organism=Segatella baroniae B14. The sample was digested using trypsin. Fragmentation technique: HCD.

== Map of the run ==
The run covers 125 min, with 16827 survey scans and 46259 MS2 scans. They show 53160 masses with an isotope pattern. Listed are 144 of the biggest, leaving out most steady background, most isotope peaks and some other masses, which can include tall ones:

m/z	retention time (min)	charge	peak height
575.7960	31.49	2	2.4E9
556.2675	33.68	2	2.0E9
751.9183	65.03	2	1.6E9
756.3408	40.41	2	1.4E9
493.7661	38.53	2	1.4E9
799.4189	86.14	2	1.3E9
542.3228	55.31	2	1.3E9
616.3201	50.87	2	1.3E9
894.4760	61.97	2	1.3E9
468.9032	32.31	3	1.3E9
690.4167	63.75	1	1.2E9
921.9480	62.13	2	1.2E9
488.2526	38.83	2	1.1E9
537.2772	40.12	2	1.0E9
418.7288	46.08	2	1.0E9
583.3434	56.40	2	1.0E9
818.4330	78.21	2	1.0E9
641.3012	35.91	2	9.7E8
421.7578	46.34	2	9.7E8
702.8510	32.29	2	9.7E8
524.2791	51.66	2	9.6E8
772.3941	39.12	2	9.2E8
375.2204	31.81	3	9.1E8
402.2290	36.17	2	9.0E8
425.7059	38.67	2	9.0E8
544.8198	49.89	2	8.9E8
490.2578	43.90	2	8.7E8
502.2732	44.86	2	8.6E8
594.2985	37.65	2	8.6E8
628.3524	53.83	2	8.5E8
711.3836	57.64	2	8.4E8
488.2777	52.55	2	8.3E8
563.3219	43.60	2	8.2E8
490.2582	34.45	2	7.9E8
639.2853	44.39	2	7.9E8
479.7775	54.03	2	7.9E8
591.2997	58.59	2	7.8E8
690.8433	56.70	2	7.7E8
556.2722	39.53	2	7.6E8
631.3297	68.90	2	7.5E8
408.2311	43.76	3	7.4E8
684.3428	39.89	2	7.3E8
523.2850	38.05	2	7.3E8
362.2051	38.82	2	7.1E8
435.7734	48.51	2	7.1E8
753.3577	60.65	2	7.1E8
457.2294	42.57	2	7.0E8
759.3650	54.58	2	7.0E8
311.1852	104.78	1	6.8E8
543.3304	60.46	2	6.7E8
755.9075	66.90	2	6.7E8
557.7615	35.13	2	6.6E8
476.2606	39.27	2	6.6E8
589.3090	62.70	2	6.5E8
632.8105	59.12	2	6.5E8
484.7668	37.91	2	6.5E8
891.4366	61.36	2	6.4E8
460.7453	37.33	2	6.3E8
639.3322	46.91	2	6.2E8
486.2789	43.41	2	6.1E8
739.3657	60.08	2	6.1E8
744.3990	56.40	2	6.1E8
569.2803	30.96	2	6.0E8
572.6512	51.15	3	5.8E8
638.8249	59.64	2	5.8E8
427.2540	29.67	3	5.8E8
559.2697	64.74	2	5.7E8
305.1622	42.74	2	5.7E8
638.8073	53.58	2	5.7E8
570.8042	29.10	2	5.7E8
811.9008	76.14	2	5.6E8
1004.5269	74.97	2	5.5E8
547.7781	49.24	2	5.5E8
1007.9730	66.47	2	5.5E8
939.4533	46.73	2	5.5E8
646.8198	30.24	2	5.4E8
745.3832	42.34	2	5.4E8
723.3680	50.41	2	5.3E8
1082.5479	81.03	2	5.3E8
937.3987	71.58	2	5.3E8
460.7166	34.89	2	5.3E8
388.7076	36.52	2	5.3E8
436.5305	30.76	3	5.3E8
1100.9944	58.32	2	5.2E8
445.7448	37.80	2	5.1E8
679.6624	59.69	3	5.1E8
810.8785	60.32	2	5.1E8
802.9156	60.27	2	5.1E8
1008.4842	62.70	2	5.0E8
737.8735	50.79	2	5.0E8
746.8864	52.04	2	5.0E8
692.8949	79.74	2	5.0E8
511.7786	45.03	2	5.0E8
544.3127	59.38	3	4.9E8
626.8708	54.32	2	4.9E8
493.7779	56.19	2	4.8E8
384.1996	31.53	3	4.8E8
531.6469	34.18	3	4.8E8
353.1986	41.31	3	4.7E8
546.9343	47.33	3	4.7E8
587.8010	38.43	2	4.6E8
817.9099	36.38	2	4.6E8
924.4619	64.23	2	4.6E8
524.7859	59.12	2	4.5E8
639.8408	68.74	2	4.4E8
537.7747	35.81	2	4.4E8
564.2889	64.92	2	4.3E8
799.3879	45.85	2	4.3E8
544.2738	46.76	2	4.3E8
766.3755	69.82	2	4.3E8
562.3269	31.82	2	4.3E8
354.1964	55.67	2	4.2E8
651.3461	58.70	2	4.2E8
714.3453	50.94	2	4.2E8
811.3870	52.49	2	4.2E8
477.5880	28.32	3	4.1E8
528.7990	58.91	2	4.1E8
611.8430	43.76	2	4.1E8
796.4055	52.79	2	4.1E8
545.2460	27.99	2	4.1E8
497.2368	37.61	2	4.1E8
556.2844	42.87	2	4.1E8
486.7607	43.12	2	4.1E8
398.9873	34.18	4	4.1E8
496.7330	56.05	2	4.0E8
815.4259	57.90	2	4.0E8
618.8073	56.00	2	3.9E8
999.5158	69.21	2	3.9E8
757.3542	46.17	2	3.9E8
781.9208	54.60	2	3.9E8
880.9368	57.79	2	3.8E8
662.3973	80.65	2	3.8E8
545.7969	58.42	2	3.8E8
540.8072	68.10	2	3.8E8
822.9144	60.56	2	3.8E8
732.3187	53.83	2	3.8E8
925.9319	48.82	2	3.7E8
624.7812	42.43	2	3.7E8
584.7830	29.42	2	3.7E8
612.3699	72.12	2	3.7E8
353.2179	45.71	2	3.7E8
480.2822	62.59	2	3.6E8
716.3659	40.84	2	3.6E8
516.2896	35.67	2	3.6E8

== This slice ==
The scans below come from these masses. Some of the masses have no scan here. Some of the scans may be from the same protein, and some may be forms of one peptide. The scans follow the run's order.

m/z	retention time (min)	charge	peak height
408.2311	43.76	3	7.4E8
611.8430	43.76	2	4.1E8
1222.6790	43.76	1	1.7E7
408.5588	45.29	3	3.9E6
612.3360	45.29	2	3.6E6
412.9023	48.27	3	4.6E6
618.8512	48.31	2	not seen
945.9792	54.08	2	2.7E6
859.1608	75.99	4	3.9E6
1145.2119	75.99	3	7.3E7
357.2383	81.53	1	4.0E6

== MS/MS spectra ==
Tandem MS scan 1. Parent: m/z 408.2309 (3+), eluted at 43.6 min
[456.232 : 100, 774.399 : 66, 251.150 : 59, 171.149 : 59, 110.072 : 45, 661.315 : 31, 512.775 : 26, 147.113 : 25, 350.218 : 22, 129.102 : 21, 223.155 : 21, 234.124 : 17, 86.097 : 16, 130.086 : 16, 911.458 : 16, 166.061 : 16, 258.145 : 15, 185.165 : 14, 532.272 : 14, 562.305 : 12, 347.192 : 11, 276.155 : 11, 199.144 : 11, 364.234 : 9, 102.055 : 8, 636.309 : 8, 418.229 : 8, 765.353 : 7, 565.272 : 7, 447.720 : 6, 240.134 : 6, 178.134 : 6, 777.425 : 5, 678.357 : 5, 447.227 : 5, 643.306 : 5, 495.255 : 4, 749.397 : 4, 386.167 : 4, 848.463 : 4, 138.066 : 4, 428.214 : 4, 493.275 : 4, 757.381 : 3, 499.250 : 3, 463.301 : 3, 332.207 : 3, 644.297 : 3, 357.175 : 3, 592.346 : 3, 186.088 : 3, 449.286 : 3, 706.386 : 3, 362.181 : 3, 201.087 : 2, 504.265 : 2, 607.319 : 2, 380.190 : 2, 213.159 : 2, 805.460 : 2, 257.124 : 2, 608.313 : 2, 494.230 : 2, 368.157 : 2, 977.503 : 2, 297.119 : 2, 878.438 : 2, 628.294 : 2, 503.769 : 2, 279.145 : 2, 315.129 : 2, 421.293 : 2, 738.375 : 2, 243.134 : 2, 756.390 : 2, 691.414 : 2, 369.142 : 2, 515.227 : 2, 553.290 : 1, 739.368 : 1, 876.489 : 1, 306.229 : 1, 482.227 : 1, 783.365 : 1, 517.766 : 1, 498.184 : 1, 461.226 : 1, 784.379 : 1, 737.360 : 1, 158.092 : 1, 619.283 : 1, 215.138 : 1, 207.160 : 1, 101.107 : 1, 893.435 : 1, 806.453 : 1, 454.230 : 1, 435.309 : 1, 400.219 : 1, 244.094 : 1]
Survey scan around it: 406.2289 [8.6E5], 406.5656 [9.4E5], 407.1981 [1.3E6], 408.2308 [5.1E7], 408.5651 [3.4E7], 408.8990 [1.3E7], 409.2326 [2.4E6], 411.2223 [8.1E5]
Suggested sequence: VVLHLENAAEK [very strong, 99%]
Source protein: Type IV secretion system putative lipoprotein virB7 (PBR_0329, D8DXY0, Segatella baroniae)
Annotation: 86.097 -> imm(L/I) | 101.107 -> imm(K) | 102.055 -> imm(E) | 110.072 -> imm(H) | 129.102 -> y1-18 | 130.086 -> y1-17 | 147.113 -> y1 | 158.092 -> internal NA-28 | 171.149 -> a2 | 185.165 -> internal VL-28 | 186.088 -> internal NA | 199.144 -> b2 | 201.087 -> internal AE | 213.159 -> internal VL | 215.138 -> internal LE-28 | 223.155 -> internal LH-28 | 243.134 -> internal LE | 244.094 -> internal EN | 251.150 -> internal LH | 257.124 -> internal NAA | 258.145 -> y2-18 | 276.155 -> y2 | 297.119 -> internal ENA-18 | 315.129 -> internal ENA | 347.192 -> y3 | 350.218 -> internal VLH | 357.175 -> internal LEN | 362.181 -> internal HLE-18 | 364.234 -> internal LHL | 380.190 -> internal HLE | 386.167 -> internal ENAA | 400.219 -> y4-18 | 418.229 -> y4 | 421.293 -> a4 | 428.214 -> internal LENA | 447.227 -> y8-18^2+ | 447.720 -> y8-17^2+ | 449.286 -> b4 | 456.232 -> y8^2+ | 463.301 -> internal VLHL | 493.275 -> internal LHLE | 503.769 -> y9-18^2+ | 504.265 -> y9-17^2+ | 512.775 -> y9^2+ | 532.272 -> y5 | 562.305 -> y10^2+ | 643.306 -> y6-18 | 661.315 -> y6 | 691.414 -> b6 | 756.390 -> y7-18 | 774.399 -> y7 | 805.460 -> b7 | 876.489 -> b8 | 911.458 -> y8

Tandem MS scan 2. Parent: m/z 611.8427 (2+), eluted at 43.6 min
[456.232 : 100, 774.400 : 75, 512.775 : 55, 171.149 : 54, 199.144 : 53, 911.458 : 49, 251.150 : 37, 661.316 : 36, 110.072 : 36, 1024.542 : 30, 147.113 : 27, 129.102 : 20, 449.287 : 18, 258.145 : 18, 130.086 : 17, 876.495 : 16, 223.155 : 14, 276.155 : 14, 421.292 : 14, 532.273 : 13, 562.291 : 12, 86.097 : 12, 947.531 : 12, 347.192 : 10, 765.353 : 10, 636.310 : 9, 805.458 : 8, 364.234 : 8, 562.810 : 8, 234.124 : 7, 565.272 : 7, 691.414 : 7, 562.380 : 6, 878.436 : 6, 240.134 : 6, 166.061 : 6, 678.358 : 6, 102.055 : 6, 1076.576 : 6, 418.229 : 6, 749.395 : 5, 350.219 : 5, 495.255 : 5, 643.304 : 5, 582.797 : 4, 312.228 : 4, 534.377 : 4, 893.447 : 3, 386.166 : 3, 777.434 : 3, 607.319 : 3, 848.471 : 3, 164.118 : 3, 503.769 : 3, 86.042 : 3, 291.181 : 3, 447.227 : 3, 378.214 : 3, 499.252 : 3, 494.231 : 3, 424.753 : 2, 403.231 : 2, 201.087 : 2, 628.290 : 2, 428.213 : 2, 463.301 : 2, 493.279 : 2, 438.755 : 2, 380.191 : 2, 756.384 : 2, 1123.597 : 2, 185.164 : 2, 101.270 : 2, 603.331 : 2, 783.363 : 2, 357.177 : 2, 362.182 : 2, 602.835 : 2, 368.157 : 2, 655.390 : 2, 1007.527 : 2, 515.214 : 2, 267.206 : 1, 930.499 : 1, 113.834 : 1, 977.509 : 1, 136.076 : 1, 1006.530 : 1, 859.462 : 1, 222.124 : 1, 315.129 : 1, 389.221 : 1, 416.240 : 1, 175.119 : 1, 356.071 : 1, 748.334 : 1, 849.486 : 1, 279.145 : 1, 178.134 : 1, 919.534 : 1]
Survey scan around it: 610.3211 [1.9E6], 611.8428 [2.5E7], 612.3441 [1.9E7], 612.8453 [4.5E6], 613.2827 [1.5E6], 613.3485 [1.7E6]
The same neutral mass as scan 1, in a different charge state and at about the same time. The peaks in common include scan 1's y3, y4, y5, y6, y7, y8, y8^2+ and y9^2+.
Suggested sequence: VVLHLENAAEK [very strong, 99%]
Source protein: Type IV secretion system putative lipoprotein virB7 (PBR_0329, D8DXY0, Segatella baroniae)
Annotation: 86.097 -> imm(L/I) | 102.055 -> imm(E) | 110.072 -> imm(H) | 129.102 -> y1-18 | 130.086 -> y1-17 | 147.113 -> y1 | 171.149 -> a2 | 199.144 -> b2 | 201.087 -> internal AE | 223.155 -> internal LH-28 | 251.150 -> internal LH | 258.145 -> y2-18 | 276.155 -> y2 | 312.228 -> b3 | 315.129 -> internal ENA | 347.192 -> y3 | 350.219 -> internal VLH | 357.177 -> internal LEN | 362.182 -> internal HLE-18 | 364.234 -> internal LHL | 380.191 -> internal HLE | 386.166 -> internal ENAA | 403.231 -> b7^2+ | 418.229 -> y4 | 421.292 -> a4 | 428.213 -> internal LENA | 438.755 -> b8^2+ | 447.227 -> y8-18^2+ | 449.287 -> b4 | 456.232 -> y8^2+ | 463.301 -> internal VLHL | 493.279 -> internal LHLE | 503.769 -> y9-18^2+ | 512.775 -> y9^2+ | 532.273 -> y5 | 602.835 -> precursor-18^2+ | 603.331 -> precursor-17^2+ | 643.304 -> y6-18 | 661.316 -> y6 | 691.414 -> b6 | 756.384 -> y7-18 | 774.400 -> y7 | 805.458 -> b7 | 859.462 -> b8-17 | 876.495 -> b8 | 893.447 -> y8-18 | 911.458 -> y8 | 919.534 -> a9 | 930.499 -> b9-17 | 947.531 -> b9 | 1006.530 -> y9-18 | 1007.527 -> y9-18 isotope | 1024.542 -> y9 | 1076.576 -> b10

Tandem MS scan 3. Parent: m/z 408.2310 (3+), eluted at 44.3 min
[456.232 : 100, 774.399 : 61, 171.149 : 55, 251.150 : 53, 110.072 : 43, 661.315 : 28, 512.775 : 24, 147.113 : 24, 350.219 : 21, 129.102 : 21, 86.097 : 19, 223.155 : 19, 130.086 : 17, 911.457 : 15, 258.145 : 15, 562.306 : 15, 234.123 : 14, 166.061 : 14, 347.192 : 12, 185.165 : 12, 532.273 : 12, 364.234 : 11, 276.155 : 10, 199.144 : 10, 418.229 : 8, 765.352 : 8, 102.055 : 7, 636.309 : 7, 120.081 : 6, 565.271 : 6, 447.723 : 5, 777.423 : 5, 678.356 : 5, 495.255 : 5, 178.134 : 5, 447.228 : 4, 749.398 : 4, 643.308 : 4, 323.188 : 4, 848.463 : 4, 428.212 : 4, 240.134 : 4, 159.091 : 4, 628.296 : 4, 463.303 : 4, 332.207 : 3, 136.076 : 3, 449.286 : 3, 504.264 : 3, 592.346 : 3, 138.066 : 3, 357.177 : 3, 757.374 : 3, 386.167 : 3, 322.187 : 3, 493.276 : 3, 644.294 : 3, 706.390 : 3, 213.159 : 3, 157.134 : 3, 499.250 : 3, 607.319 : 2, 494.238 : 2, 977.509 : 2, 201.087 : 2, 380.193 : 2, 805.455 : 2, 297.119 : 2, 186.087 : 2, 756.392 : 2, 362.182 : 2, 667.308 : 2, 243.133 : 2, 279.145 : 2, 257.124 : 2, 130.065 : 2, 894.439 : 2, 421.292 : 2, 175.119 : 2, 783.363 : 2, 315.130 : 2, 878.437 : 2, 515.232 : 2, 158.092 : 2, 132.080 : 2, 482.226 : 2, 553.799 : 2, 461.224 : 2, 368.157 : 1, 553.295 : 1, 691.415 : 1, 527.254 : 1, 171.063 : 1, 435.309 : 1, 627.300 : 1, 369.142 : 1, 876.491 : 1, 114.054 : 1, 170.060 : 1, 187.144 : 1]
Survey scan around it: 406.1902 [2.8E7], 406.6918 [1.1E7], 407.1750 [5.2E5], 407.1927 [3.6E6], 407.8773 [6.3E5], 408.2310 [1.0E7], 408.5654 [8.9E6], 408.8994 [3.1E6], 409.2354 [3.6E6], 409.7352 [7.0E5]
Same precursor as scan 1. Shared peaks include scan 1's y4, y5, y6, y7, y8, y8^2+, y9^2+ and y10^2+.
Suggested sequence: VVLHLENAAEK [very strong, 99%]
Source protein: Type IV secretion system putative lipoprotein virB7 (PBR_0329, D8DXY0, Segatella baroniae)
Annotation: 86.097 -> imm(L/I) | 102.055 -> imm(E) | 110.072 -> imm(H) | 129.102 -> y1-18 | 130.086 -> y1-17 | 147.113 -> y1 | 158.092 -> internal NA-28 | 171.149 -> a2 | 185.165 -> internal VL-28 | 186.087 -> internal NA | 199.144 -> b2 | 201.087 -> internal AE | 213.159 -> internal VL | 223.155 -> internal LH-28 | 243.133 -> internal LE | 251.150 -> internal LH | 257.124 -> internal NAA | 258.145 -> y2-18 | 276.155 -> y2 | 297.119 -> internal ENA-18 | 315.130 -> internal ENA | 347.192 -> y3 | 350.219 -> internal VLH | 357.177 -> internal LEN | 362.182 -> internal HLE-18 | 364.234 -> internal LHL | 380.193 -> internal HLE | 386.167 -> internal ENAA | 418.229 -> y4 | 421.292 -> a4 | 428.212 -> internal LENA | 447.228 -> y8-18^2+ | 447.723 -> y8-17^2+ | 449.286 -> b4 | 456.232 -> y8^2+ | 463.303 -> internal VLHL | 493.276 -> internal LHLE | 494.238 -> internal HLEN | 504.264 -> y9-17^2+ | 512.775 -> y9^2+ | 532.273 -> y5 | 553.799 -> y10-17^2+ | 562.306 -> y10^2+ | 643.308 -> y6-18 | 644.294 -> y6-17 | 661.315 -> y6 | 691.415 -> b6 | 756.392 -> y7-18 | 757.374 -> y7-17 | 774.399 -> y7 | 805.455 -> b7 | 876.491 -> b8 | 894.439 -> y8-17 | 911.457 -> y8

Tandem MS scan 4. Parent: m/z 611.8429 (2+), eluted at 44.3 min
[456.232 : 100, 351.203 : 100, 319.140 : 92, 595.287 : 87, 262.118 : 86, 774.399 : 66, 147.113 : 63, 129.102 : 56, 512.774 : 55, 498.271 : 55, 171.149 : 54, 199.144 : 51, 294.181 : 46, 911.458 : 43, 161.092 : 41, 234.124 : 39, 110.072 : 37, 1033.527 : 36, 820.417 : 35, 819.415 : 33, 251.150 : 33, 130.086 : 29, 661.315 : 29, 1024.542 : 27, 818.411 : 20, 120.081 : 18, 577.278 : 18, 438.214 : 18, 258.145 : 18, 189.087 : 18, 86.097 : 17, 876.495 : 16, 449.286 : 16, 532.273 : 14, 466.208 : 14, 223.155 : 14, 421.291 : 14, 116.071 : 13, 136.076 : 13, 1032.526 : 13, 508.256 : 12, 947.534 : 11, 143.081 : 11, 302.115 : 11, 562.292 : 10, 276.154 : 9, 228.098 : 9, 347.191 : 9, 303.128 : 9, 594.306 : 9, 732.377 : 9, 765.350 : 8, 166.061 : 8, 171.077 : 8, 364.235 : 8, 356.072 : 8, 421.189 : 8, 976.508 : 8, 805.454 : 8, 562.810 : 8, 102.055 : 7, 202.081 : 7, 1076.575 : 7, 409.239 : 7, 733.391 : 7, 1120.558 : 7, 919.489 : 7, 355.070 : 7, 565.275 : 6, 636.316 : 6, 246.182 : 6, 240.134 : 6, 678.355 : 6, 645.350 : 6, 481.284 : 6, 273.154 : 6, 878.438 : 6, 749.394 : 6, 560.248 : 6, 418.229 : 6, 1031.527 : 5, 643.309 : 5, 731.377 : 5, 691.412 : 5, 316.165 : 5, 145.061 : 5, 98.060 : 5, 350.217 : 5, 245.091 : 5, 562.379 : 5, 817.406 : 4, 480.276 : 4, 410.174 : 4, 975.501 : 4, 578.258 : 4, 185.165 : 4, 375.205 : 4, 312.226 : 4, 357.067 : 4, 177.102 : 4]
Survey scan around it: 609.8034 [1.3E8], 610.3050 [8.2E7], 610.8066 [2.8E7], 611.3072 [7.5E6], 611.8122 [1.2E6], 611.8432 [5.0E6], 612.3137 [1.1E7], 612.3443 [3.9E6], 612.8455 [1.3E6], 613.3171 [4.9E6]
The same neutral mass as scan 3, in a different charge state and at about the same time. Recurring here: scan 3's y3, y4, y5, y6, y7, y8, y8^2+ and y9^2+.
Suggested sequence: VVLHLENAAEK [very strong, 99%]
Source protein: Type IV secretion system putative lipoprotein virB7 (PBR_0329, D8DXY0, Segatella baroniae)
Annotation: 86.097 -> imm(L/I) | 102.055 -> imm(E) | 110.072 -> imm(H) | 129.102 -> y1-18 | 130.086 -> y1-17 | 147.113 -> y1 | 171.149 -> a2 | 199.144 -> b2 | 258.145 -> y2-18 | 276.154 -> y2 | 312.226 -> b3 | 347.191 -> y3 | 350.217 -> internal VLH | 364.235 -> internal LHL | 418.229 -> y4 | 421.291 -> a4 | 449.286 -> b4 | 456.232 -> y8^2+ | 512.774 -> y9^2+ | 532.273 -> y5 | 643.309 -> y6-18 | 661.315 -> y6 | 691.412 -> b6 | 774.399 -> y7 | 805.454 -> b7 | 876.495 -> b8 | 911.458 -> y8 | 947.534 -> b9 | 1024.542 -> y9 | 1076.575 -> b10

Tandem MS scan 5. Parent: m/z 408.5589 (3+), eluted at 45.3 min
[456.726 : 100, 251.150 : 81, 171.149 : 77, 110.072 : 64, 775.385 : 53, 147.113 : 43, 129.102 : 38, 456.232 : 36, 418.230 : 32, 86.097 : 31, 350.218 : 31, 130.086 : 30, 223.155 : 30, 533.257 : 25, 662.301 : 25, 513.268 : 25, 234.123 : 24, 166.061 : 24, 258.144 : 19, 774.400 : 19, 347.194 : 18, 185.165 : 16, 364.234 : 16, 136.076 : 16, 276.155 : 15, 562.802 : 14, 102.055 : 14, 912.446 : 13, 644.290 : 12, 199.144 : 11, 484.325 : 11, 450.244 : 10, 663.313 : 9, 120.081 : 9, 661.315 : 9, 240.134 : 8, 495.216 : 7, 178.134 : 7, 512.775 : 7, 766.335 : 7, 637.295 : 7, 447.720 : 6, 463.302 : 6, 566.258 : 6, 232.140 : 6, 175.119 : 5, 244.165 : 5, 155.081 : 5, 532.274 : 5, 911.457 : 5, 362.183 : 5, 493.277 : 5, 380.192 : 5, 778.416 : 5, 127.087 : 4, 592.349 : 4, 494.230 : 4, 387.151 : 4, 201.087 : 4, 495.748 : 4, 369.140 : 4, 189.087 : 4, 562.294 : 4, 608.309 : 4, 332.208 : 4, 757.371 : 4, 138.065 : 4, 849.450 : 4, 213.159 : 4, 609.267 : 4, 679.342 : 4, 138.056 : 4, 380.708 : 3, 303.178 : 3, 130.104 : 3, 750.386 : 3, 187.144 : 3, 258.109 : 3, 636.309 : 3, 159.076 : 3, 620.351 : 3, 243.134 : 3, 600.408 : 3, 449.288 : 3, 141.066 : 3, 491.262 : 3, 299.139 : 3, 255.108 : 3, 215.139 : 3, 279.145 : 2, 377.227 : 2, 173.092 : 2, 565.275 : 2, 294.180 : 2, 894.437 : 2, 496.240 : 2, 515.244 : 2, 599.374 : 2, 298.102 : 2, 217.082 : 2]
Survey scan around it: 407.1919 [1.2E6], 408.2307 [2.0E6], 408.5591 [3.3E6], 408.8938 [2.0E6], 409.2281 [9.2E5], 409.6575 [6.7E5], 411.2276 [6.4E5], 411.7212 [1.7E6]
Against scan 4, this peptide measures about 0.98 Da heavier. Shared peaks include that scan's b2, b4, y1, y2, y3 and y4. Moved by the same mass, divided by the ion's charge: that scan's y5 to 533.257, y6 to 662.301, y7 to 775.385, y8 to 912.446, y8^2+ to 456.726.
Suggested sequence: VVLHLEN(deam)AAEK [very strong, 98%]
Source protein: Type IV secretion system putative lipoprotein virB7 (PBR_0329, D8DXY0, Segatella baroniae)
Annotation: 86.097 -> imm(L/I) | 102.055 -> imm(E) | 110.072 -> imm(H) | 129.102 -> y1-18 | 130.086 -> y1-17 | 130.104 -> y1-18 isotope | 147.113 -> y1 | 171.149 -> a2 | 173.092 -> internal AE-28 | 185.165 -> internal VL-28 | 199.144 -> b2 | 201.087 -> internal AE | 213.159 -> internal VL | 215.139 -> internal LE-28 | 223.155 -> internal LH-28 | 243.134 -> internal LE | 251.150 -> internal LH | 258.109 -> internal N(deam)AA | 258.144 -> y2-18 | 276.155 -> y2 | 347.194 -> y3 | 350.218 -> internal VLH | 362.183 -> internal HLE-18 | 364.234 -> internal LHL | 380.192 -> internal HLE | 387.151 -> internal EN(deam)AA | 418.230 -> y4 | 447.720 -> y8-18^2+ | 449.288 -> b4 | 456.726 -> y8^2+ | 463.302 -> internal VLHL | 493.277 -> internal LHLE | 513.268 -> y9^2+ | 515.244 -> y5-18 | 533.257 -> y5 | 562.802 -> y10^2+ | 644.290 -> y6-18 | 662.301 -> y6 | 757.371 -> y7-18 | 775.385 -> y7 | 894.437 -> y8-18 | 912.446 -> y8

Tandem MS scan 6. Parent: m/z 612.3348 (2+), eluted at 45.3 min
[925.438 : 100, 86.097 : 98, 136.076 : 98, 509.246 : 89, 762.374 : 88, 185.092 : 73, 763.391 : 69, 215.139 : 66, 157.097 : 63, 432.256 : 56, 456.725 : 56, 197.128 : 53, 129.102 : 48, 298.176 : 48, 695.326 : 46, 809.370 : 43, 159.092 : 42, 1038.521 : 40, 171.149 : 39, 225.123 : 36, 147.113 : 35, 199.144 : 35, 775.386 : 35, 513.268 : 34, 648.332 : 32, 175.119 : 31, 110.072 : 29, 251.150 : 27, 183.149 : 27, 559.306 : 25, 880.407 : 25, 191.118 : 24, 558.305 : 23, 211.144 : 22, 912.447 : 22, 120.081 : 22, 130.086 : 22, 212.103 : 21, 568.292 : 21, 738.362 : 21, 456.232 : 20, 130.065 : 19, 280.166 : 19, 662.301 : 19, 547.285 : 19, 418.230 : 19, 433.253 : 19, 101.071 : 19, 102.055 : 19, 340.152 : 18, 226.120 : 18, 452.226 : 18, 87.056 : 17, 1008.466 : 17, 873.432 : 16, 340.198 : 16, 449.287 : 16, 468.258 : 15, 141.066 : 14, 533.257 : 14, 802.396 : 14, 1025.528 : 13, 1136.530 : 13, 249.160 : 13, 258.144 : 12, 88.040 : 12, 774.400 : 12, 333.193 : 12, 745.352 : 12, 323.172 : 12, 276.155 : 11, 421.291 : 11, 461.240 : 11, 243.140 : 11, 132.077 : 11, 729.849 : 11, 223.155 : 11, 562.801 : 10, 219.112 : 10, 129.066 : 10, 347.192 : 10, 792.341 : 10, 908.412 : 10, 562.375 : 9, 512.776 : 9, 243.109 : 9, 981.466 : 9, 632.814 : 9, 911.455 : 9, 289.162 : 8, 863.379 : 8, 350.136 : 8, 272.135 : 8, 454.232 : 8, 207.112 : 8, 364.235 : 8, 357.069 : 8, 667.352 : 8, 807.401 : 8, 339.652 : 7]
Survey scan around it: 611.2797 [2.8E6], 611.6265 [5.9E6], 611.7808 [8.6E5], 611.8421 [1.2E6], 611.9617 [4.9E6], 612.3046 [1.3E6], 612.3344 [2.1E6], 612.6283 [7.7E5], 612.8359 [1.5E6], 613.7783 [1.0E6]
Same neutral mass as scan 5, in a different charge state and at about the same time. The peaks in common include scan 5's y4, y5, y6, y7, y8, y8^2+, y9^2+ and y10^2+.
Suggested sequence: VVLHLEN(deam)AAEK [very strong, 99%]
Source protein: Type IV secretion system putative lipoprotein virB7 (PBR_0329, D8DXY0, Segatella baroniae)
Annotation: 86.097 -> imm(L/I) | 102.055 -> imm(E) | 110.072 -> imm(H) | 129.102 -> y1-18 | 130.086 -> y1-17 | 147.113 -> y1 | 171.149 -> a2 | 199.144 -> b2 | 258.144 -> y2-18 | 276.155 -> y2 | 347.192 -> y3 | 364.235 -> internal LHL | 418.230 -> y4 | 421.291 -> a4 | 449.287 -> b4 | 456.725 -> y8^2+ | 513.268 -> y9^2+ | 533.257 -> y5 | 562.375 -> b5 | 562.801 -> y10^2+ | 662.301 -> y6 | 775.386 -> y7 | 912.447 -> y8 | 1025.528 -> y9

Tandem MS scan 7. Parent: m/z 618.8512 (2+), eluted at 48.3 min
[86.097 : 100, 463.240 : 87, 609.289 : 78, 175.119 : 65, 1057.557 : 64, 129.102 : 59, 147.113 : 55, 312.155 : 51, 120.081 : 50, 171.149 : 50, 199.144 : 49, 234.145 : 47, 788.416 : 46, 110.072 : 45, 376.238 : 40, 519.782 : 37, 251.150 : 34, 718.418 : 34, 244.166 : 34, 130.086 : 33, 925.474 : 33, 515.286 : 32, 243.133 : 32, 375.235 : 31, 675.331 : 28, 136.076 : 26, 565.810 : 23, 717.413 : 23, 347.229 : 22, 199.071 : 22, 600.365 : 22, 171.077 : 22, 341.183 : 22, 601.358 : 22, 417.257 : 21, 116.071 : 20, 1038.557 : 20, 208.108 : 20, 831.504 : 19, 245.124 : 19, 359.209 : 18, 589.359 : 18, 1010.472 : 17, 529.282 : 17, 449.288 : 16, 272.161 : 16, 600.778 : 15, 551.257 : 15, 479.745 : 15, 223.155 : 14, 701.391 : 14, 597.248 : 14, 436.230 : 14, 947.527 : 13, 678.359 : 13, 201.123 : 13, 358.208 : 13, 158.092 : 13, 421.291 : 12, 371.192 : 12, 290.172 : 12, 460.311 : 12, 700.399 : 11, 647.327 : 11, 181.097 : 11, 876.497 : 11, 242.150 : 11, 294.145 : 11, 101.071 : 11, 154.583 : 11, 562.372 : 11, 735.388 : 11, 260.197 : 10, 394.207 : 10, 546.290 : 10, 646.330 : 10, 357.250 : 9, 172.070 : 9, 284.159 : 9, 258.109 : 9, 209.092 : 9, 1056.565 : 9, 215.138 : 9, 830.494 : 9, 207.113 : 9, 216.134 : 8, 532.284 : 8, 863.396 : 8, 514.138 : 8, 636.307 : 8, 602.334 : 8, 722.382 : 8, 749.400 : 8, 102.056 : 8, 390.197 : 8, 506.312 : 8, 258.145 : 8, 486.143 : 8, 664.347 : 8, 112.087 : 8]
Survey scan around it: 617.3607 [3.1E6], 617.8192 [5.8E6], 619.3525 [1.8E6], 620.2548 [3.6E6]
Compared with scan 4, the neutral mass is about 14.02 Da heavier. Shared peaks include that scan's b2, b4, b8, b9 and y1. Shifted by that mass: that scan's y2 to 290.172, y5 to 546.290, y6 to 675.331, y7 to 788.416, y8 to 925.474.
Suggested sequence: VVLHLENAAE(me)K [strong, 90%]
Source protein: Type IV secretion system putative lipoprotein virB7 (PBR_0329, D8DXY0, Segatella baroniae)
Annotation: 86.097 -> imm(L/I) | 102.056 -> imm(E) | 110.072 -> imm(H) | 129.102 -> y1-18 | 130.086 -> y1-17 | 147.113 -> y1 | 171.149 -> a2 | 199.144 -> b2 | 272.161 -> y2-18 | 290.172 -> y2 | 421.291 -> a4 | 449.288 -> b4 | 463.240 -> y8^2+ | 519.782 -> y9^2+ | 546.290 -> y5 | 562.372 -> b5 | 675.331 -> y6 | 788.416 -> y7 | 876.497 -> b8 | 925.474 -> y8 | 947.527 -> b9 | 1038.557 -> y9

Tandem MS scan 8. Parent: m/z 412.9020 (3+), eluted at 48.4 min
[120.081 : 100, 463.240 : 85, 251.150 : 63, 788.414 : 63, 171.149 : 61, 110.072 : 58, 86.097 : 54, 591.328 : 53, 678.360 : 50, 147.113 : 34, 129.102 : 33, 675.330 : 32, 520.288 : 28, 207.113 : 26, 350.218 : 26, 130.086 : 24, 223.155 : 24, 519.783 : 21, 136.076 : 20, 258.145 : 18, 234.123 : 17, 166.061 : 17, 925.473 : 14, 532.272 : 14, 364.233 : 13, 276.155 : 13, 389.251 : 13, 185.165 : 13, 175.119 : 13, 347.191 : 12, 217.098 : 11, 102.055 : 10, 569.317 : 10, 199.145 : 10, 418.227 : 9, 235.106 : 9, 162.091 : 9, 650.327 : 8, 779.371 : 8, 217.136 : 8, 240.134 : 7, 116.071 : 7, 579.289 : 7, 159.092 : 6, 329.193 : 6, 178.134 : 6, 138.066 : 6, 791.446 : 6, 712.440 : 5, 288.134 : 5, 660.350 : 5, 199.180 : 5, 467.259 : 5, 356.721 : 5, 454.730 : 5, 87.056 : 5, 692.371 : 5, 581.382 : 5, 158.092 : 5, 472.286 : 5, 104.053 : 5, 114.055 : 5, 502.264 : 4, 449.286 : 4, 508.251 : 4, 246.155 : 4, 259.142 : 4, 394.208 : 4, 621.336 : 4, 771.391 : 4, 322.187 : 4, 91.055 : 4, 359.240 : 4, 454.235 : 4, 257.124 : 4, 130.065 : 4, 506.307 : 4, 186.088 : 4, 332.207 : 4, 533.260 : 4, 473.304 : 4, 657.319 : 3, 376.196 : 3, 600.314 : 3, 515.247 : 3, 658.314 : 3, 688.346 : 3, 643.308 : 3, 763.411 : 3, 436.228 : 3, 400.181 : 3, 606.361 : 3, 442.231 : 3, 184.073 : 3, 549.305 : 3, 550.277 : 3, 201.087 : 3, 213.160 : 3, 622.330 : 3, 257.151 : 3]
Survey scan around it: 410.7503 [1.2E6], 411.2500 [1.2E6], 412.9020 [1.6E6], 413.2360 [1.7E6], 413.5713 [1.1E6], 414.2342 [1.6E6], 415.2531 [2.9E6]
Same neutral mass as scan 7, in a different charge state and at about the same time. A modification may sit on another residue here, which would move the fragments between the two sites. Recurring here: that scan's b2, b4, y1, y6, y7, y8, y8^2+ and y9^2+.
Suggested sequence: VVLHLE(me)NAAEK [strong, 90%]
Source protein: Type IV secretion system putative lipoprotein virB7 (PBR_0329, D8DXY0, Segatella baroniae)
Annotation: 86.097 -> imm(L/I) | 87.056 -> imm(N) | 102.055 -> imm(E) | 110.072 -> imm(H) | 129.102 -> y1-18 | 130.086 -> y1-17 | 147.113 -> y1 | 158.092 -> internal NA-28 | 171.149 -> a2 | 185.165 -> internal VL-28 | 186.088 -> internal NA | 199.145 -> b2 | 201.087 -> internal AE | 213.160 -> internal VL | 223.155 -> internal LH-28 | 251.150 -> internal LH | 257.124 -> internal NAA | 257.151 -> internal LE(me) | 258.145 -> y2-18 | 276.155 -> y2 | 347.191 -> y3 | 350.218 -> internal VLH | 364.233 -> internal LHL | 376.196 -> internal HLE(me)-18 | 394.208 -> internal HLE(me) | 400.181 -> internal E(me)NAA | 418.227 -> y4 | 442.231 -> internal LE(me)NA | 449.286 -> b4 | 454.235 -> y8-18^2+ | 454.730 -> y8-17^2+ | 463.240 -> y8^2+ | 508.251 -> internal HLE(me)N | 515.247 -> y5-17 | 519.783 -> y9^2+ | 532.272 -> y5 | 569.317 -> y10^2+ | 657.319 -> y6-18 | 675.330 -> y6 | 771.391 -> y7-17 | 788.414 -> y7 | 925.473 -> y8

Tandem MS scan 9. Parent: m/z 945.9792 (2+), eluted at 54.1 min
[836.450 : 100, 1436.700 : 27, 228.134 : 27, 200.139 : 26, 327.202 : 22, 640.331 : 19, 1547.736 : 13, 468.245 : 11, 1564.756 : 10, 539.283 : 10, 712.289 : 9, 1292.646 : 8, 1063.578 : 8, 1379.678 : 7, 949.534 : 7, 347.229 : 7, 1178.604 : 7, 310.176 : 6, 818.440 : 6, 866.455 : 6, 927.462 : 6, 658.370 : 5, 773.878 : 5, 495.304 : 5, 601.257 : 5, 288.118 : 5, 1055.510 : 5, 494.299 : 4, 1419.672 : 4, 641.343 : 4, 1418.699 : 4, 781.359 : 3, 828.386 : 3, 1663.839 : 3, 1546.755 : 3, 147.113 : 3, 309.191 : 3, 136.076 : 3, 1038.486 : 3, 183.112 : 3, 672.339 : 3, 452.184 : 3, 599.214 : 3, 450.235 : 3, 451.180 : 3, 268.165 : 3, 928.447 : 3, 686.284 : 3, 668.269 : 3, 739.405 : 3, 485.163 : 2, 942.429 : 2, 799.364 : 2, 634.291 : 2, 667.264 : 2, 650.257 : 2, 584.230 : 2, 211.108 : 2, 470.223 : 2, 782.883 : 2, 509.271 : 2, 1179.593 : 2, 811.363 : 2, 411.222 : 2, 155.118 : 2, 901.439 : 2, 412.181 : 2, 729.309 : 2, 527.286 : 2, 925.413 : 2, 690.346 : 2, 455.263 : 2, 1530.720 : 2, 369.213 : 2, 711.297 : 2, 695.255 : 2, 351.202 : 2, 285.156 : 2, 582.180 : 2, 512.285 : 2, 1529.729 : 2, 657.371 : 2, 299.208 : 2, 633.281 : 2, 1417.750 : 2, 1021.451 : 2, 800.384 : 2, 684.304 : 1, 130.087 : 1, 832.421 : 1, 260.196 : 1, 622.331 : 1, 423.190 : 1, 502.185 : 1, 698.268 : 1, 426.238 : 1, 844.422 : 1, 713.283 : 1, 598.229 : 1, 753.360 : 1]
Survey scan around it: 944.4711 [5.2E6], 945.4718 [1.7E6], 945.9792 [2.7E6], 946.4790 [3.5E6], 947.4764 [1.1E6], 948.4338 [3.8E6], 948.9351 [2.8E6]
Suggested sequence: NLVQGSNDNIPVTAGTYK [very strong, 99%]
Source protein: Type IV secretion system putative lipoprotein virB7 (PBR_0329, D8DXY0, Segatella baroniae)
Annotation: 130.087 -> y1-17 | 136.076 -> imm(Y) | 147.113 -> y1 | 200.139 -> a2 | 211.108 -> b2-17 | 228.134 -> b2 | 285.156 -> internal VQG | 299.208 -> a3 | 309.191 -> b3-18 | 310.176 -> y2 | 327.202 -> b3 | 369.213 -> internal PVTA | 411.222 -> y3 | 450.235 -> y4-18 | 455.263 -> b4 | 468.245 -> y4 | 512.285 -> b5 | 527.286 -> internal PVTAGT | 539.283 -> y5 | 640.331 -> y6 | 690.346 -> y13^2+ | 739.405 -> y7 | 773.878 -> y15-18^2+ | 782.883 -> y15^2+ | 800.384 -> a8 | 811.363 -> b8-17 | 818.440 -> y8-18 | 828.386 -> b8 | 832.421 -> y16^2+ | 836.450 -> y8 | 942.429 -> b9 | 949.534 -> y9 | 1038.486 -> b10-17 | 1055.510 -> b10 | 1063.578 -> y10 | 1178.604 -> y11 | 1292.646 -> y12 | 1379.678 -> y13 | 1418.699 -> y14-18 | 1419.672 -> y14-17 | 1436.700 -> y14 | 1546.755 -> y15-18 | 1547.736 -> y15-17 | 1564.756 -> y15 | 1663.839 -> y16

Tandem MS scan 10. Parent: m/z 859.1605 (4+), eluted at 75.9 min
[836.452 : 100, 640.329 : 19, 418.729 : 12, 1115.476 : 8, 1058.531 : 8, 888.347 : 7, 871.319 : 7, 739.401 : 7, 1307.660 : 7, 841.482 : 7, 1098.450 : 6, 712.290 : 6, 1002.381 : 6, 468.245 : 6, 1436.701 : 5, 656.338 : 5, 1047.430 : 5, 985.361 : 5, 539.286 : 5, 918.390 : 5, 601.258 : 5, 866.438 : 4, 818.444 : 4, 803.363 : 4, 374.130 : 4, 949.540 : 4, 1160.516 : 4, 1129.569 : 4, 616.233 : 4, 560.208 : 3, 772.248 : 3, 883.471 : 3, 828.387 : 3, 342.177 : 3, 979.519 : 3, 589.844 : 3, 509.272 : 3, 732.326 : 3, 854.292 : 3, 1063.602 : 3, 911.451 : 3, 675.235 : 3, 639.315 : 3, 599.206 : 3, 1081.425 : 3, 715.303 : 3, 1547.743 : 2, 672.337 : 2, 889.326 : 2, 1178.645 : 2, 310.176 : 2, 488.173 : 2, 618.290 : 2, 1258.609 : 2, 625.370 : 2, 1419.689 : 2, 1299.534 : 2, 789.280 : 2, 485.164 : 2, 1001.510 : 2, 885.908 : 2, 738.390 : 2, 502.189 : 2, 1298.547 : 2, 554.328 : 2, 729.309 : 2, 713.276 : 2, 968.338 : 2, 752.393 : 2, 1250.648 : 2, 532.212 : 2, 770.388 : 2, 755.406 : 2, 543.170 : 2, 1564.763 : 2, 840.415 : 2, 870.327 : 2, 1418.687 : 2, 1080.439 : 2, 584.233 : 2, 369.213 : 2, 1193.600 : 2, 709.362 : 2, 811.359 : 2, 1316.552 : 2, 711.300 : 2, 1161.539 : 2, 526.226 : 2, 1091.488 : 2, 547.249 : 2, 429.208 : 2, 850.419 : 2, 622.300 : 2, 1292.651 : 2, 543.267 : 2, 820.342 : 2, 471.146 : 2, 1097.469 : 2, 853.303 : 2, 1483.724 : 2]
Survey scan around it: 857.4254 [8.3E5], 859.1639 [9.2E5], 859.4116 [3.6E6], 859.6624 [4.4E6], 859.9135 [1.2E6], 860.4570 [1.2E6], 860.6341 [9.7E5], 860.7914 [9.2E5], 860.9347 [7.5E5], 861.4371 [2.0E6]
Relative to scan 9, this peptide measures about 1542.67 Da heavier. The peaks in common include scan 9's y5, y6, y7, y8, y9, y12, y14 and y15.
Suggested sequence: SDGNWDNVNIGGSLNNLVQGSNDNIPVTAGTYK [very strong, 99%]
Source protein: Type IV secretion system putative lipoprotein virB7 (PBR_0329, D8DXY0, Segatella baroniae)
Annotation: 310.176 -> y2 | 342.177 -> internal LNN | 369.213 -> internal PVTA | 374.130 -> b4 | 418.729 -> y8^2+ | 429.208 -> internal SLNN | 468.245 -> y4 | 532.212 -> a5 | 539.286 -> y5 | 560.208 -> b5 | 640.329 -> y6 | 675.235 -> b6 | 739.401 -> y7 | 772.248 -> b7-17 | 789.280 -> b7 | 818.444 -> y8-18 | 836.452 -> y8 | 871.319 -> b8-17 | 888.347 -> b8 | 949.540 -> y9 | 985.361 -> b9-17 | 1097.469 -> b10-18 | 1098.450 -> b10-17 | 1115.476 -> b10 | 1292.651 -> y12 | 1298.547 -> b13-18 | 1299.534 -> b13-17 | 1316.552 -> b13 | 1418.687 -> y14-18 | 1419.689 -> y14-18 isotope | 1436.701 -> y14 | 1547.743 -> y15-17 | 1564.763 -> y15
Likely co-fragmented peptide: EAAAELKPLIAAAAEAGC(cam)PINQELK (3+), giving 841.482 -> y7 | 1001.510 -> y8 | 1058.531 -> y9 | 1129.569 -> y10 | 1258.609 -> y11

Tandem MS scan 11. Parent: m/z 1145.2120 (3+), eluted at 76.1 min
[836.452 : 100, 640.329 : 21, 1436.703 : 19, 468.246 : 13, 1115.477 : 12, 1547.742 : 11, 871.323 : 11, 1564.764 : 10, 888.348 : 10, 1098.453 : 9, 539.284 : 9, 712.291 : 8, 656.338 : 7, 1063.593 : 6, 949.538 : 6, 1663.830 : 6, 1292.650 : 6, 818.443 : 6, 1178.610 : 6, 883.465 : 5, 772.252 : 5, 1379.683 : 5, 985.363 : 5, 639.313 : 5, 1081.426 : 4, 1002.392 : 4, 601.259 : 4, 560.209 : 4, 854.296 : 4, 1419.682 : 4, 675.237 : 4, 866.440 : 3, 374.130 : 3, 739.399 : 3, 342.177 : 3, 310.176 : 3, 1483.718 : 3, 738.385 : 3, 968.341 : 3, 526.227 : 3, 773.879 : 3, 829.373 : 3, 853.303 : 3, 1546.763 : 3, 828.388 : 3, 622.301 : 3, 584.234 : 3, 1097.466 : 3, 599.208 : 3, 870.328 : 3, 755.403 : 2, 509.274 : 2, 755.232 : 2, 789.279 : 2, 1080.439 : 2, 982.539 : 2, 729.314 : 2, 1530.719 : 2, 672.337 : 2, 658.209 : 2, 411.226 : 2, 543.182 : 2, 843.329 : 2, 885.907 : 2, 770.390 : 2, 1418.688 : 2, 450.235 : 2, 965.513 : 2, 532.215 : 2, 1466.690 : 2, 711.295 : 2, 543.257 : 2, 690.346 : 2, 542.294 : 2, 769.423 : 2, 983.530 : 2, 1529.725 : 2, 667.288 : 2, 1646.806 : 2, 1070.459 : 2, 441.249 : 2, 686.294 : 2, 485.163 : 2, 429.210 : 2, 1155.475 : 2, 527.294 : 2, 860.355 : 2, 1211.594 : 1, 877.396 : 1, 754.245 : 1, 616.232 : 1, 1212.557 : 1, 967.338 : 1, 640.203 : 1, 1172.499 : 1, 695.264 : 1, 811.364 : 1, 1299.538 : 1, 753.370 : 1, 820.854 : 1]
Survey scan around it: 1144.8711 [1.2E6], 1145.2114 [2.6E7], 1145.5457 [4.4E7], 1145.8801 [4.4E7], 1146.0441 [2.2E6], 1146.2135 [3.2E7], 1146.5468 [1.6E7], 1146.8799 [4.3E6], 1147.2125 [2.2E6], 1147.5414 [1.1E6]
The same neutral mass as scan 10, in a different charge state and at about the same time. Recurring here: that scan's y5, y6, y7, y8, y9, y12, y14 and y15.
Suggested sequence: SDGNWDNVNIGGSLNNLVQGSNDNIPVTAGTYK [very strong, 99%]
Source protein: Type IV secretion system putative lipoprotein virB7 (PBR_0329, D8DXY0, Segatella baroniae)
Annotation: 310.176 -> y2 | 342.177 -> internal LNN | 374.130 -> b4 | 411.226 -> y3 | 429.210 -> internal SLNN | 441.249 -> internal NVNI | 450.235 -> y4-18 | 468.246 -> y4 | 532.215 -> a5 | 539.284 -> y5 | 543.182 -> b5-17 | 560.209 -> b5 | 640.329 -> y6 | 658.209 -> b6-17 | 675.237 -> b6 | 690.346 -> y13^2+ | 739.399 -> y7 | 772.252 -> b7-17 | 773.879 -> y15-18^2+ | 789.279 -> b7 | 818.443 -> y8-18 | 836.452 -> y8 | 860.355 -> a8 | 871.323 -> b8-17 | 888.348 -> b8 | 949.538 -> y9 | 985.363 -> b9-17 | 1002.392 -> b9 | 1097.466 -> b10-18 | 1098.453 -> b10-17 | 1115.477 -> b10 | 1155.475 -> b11-17 | 1172.499 -> b11 | 1178.610 -> y11 | 1292.650 -> y12 | 1379.683 -> y13 | 1418.688 -> y14-18 | 1419.682 -> y14-17 | 1436.703 -> y14 | 1546.763 -> y15-18 | 1547.742 -> y15-17 | 1564.764 -> y15 | 1646.806 -> y16-17 | 1663.830 -> y16

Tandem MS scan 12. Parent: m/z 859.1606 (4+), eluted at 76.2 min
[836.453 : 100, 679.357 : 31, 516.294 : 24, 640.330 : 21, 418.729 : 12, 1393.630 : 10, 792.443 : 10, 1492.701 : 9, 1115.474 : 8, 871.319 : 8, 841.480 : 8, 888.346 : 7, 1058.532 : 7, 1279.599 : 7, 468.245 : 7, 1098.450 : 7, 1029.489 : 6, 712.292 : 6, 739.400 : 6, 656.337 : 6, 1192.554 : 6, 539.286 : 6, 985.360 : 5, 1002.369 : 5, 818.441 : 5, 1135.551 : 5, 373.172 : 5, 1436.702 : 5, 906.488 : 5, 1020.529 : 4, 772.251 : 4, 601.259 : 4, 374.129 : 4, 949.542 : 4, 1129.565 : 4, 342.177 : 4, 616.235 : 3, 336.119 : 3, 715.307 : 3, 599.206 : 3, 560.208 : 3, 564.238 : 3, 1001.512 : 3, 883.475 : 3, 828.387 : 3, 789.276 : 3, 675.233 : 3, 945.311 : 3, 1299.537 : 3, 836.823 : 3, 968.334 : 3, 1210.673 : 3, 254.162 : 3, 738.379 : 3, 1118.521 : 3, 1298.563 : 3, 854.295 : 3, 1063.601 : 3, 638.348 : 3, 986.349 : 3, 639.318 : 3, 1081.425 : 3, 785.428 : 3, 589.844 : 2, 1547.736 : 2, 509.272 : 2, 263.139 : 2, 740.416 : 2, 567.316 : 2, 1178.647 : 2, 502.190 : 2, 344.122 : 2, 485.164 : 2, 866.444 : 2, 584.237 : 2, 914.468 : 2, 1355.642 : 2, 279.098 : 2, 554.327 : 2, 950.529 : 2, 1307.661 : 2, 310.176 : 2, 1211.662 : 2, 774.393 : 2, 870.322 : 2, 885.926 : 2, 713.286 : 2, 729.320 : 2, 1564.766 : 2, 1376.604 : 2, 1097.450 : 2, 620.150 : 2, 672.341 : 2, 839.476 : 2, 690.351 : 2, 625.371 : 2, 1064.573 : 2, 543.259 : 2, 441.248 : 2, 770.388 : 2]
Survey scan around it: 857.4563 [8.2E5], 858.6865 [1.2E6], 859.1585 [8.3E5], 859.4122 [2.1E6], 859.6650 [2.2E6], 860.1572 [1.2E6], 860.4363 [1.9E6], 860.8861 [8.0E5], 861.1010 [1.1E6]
The same precursor as scan 10 and at about the same time. Shared peaks include that scan's y5, y6, y7, y8, y8^2+, y9, y14 and y15.
Suggested sequence: SDGNWDNVNIGGSLNNLVQGSNDNIPVTAGTYK [very strong, 99%]
Source protein: Type IV secretion system putative lipoprotein virB7 (PBR_0329, D8DXY0, Segatella baroniae)
Annotation: 310.176 -> y2 | 342.177 -> internal LNN | 344.122 -> internal NDN | 374.129 -> b4 | 418.729 -> y8^2+ | 441.248 -> internal NVNI | 468.245 -> y4 | 539.286 -> y5 | 560.208 -> b5 | 640.330 -> y6 | 675.233 -> b6 | 690.351 -> y13^2+ | 739.400 -> y7 | 772.251 -> b7-17 | 789.276 -> b7 | 818.441 -> y8-18 | 836.453 -> y8 | 870.322 -> b8-18 | 871.319 -> b8-17 | 888.346 -> b8 | 949.542 -> y9 | 985.360 -> b9-17 | 1097.450 -> b10-18 | 1098.450 -> b10-17 | 1115.474 -> b10 | 1299.537 -> b13-17 | 1436.702 -> y14 | 1547.736 -> y15-17 | 1564.766 -> y15
Likely co-fragmented peptide: LIVNSYDEFASYLGK (2+), giving 567.316 -> y5 | 638.348 -> y6 | 914.468 -> y8 | 1029.489 -> y9 | 1192.554 -> y10 | 1393.630 -> y12 | 1492.701 -> y13

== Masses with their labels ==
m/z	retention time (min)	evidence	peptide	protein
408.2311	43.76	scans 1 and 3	VVLHLENAAEK	Type IV secretion system putative lipoprotein virB7 (D8DXY0)
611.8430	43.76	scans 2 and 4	VVLHLENAAEK	Type IV secretion system putative lipoprotein virB7 (D8DXY0)
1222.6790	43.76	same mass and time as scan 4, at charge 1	VVLHLENAAEK	Type IV secretion system putative lipoprotein virB7 (D8DXY0)
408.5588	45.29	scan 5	VVLHLEN(deam)AAEK	Type IV secretion system putative lipoprotein virB7 (D8DXY0)
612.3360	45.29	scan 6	VVLHLEN(deam)AAEK	Type IV secretion system putative lipoprotein virB7 (D8DXY0)
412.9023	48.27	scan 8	VVLHLE(me)NAAEK	Type IV secretion system putative lipoprotein virB7 (D8DXY0)
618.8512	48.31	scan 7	VVLHLENAAE(me)K	Type IV secretion system putative lipoprotein virB7 (D8DXY0)
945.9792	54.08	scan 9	NLVQGSNDNIPVTAGTYK	Type IV secretion system putative lipoprotein virB7 (D8DXY0)
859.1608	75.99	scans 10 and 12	SDGNWDNVNIGGSLNNLVQGSNDNIPVTAGTYK	Type IV secretion system putative lipoprotein virB7 (D8DXY0)
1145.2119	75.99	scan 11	SDGNWDNVNIGGSLNNLVQGSNDNIPVTAGTYK	Type IV secretion system putative lipoprotein virB7 (D8DXY0)
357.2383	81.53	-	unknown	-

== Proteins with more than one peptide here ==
- Scans 1, 2, 3, 4, 5, 6, 7, 8, 9, 10, 11 and 12: 3 peptides of Type IV secretion system putative lipoprotein virB7 (PBR_0329, D8DXY0, Segatella baroniae). These scans cover residues 287-330 of its 339 residues.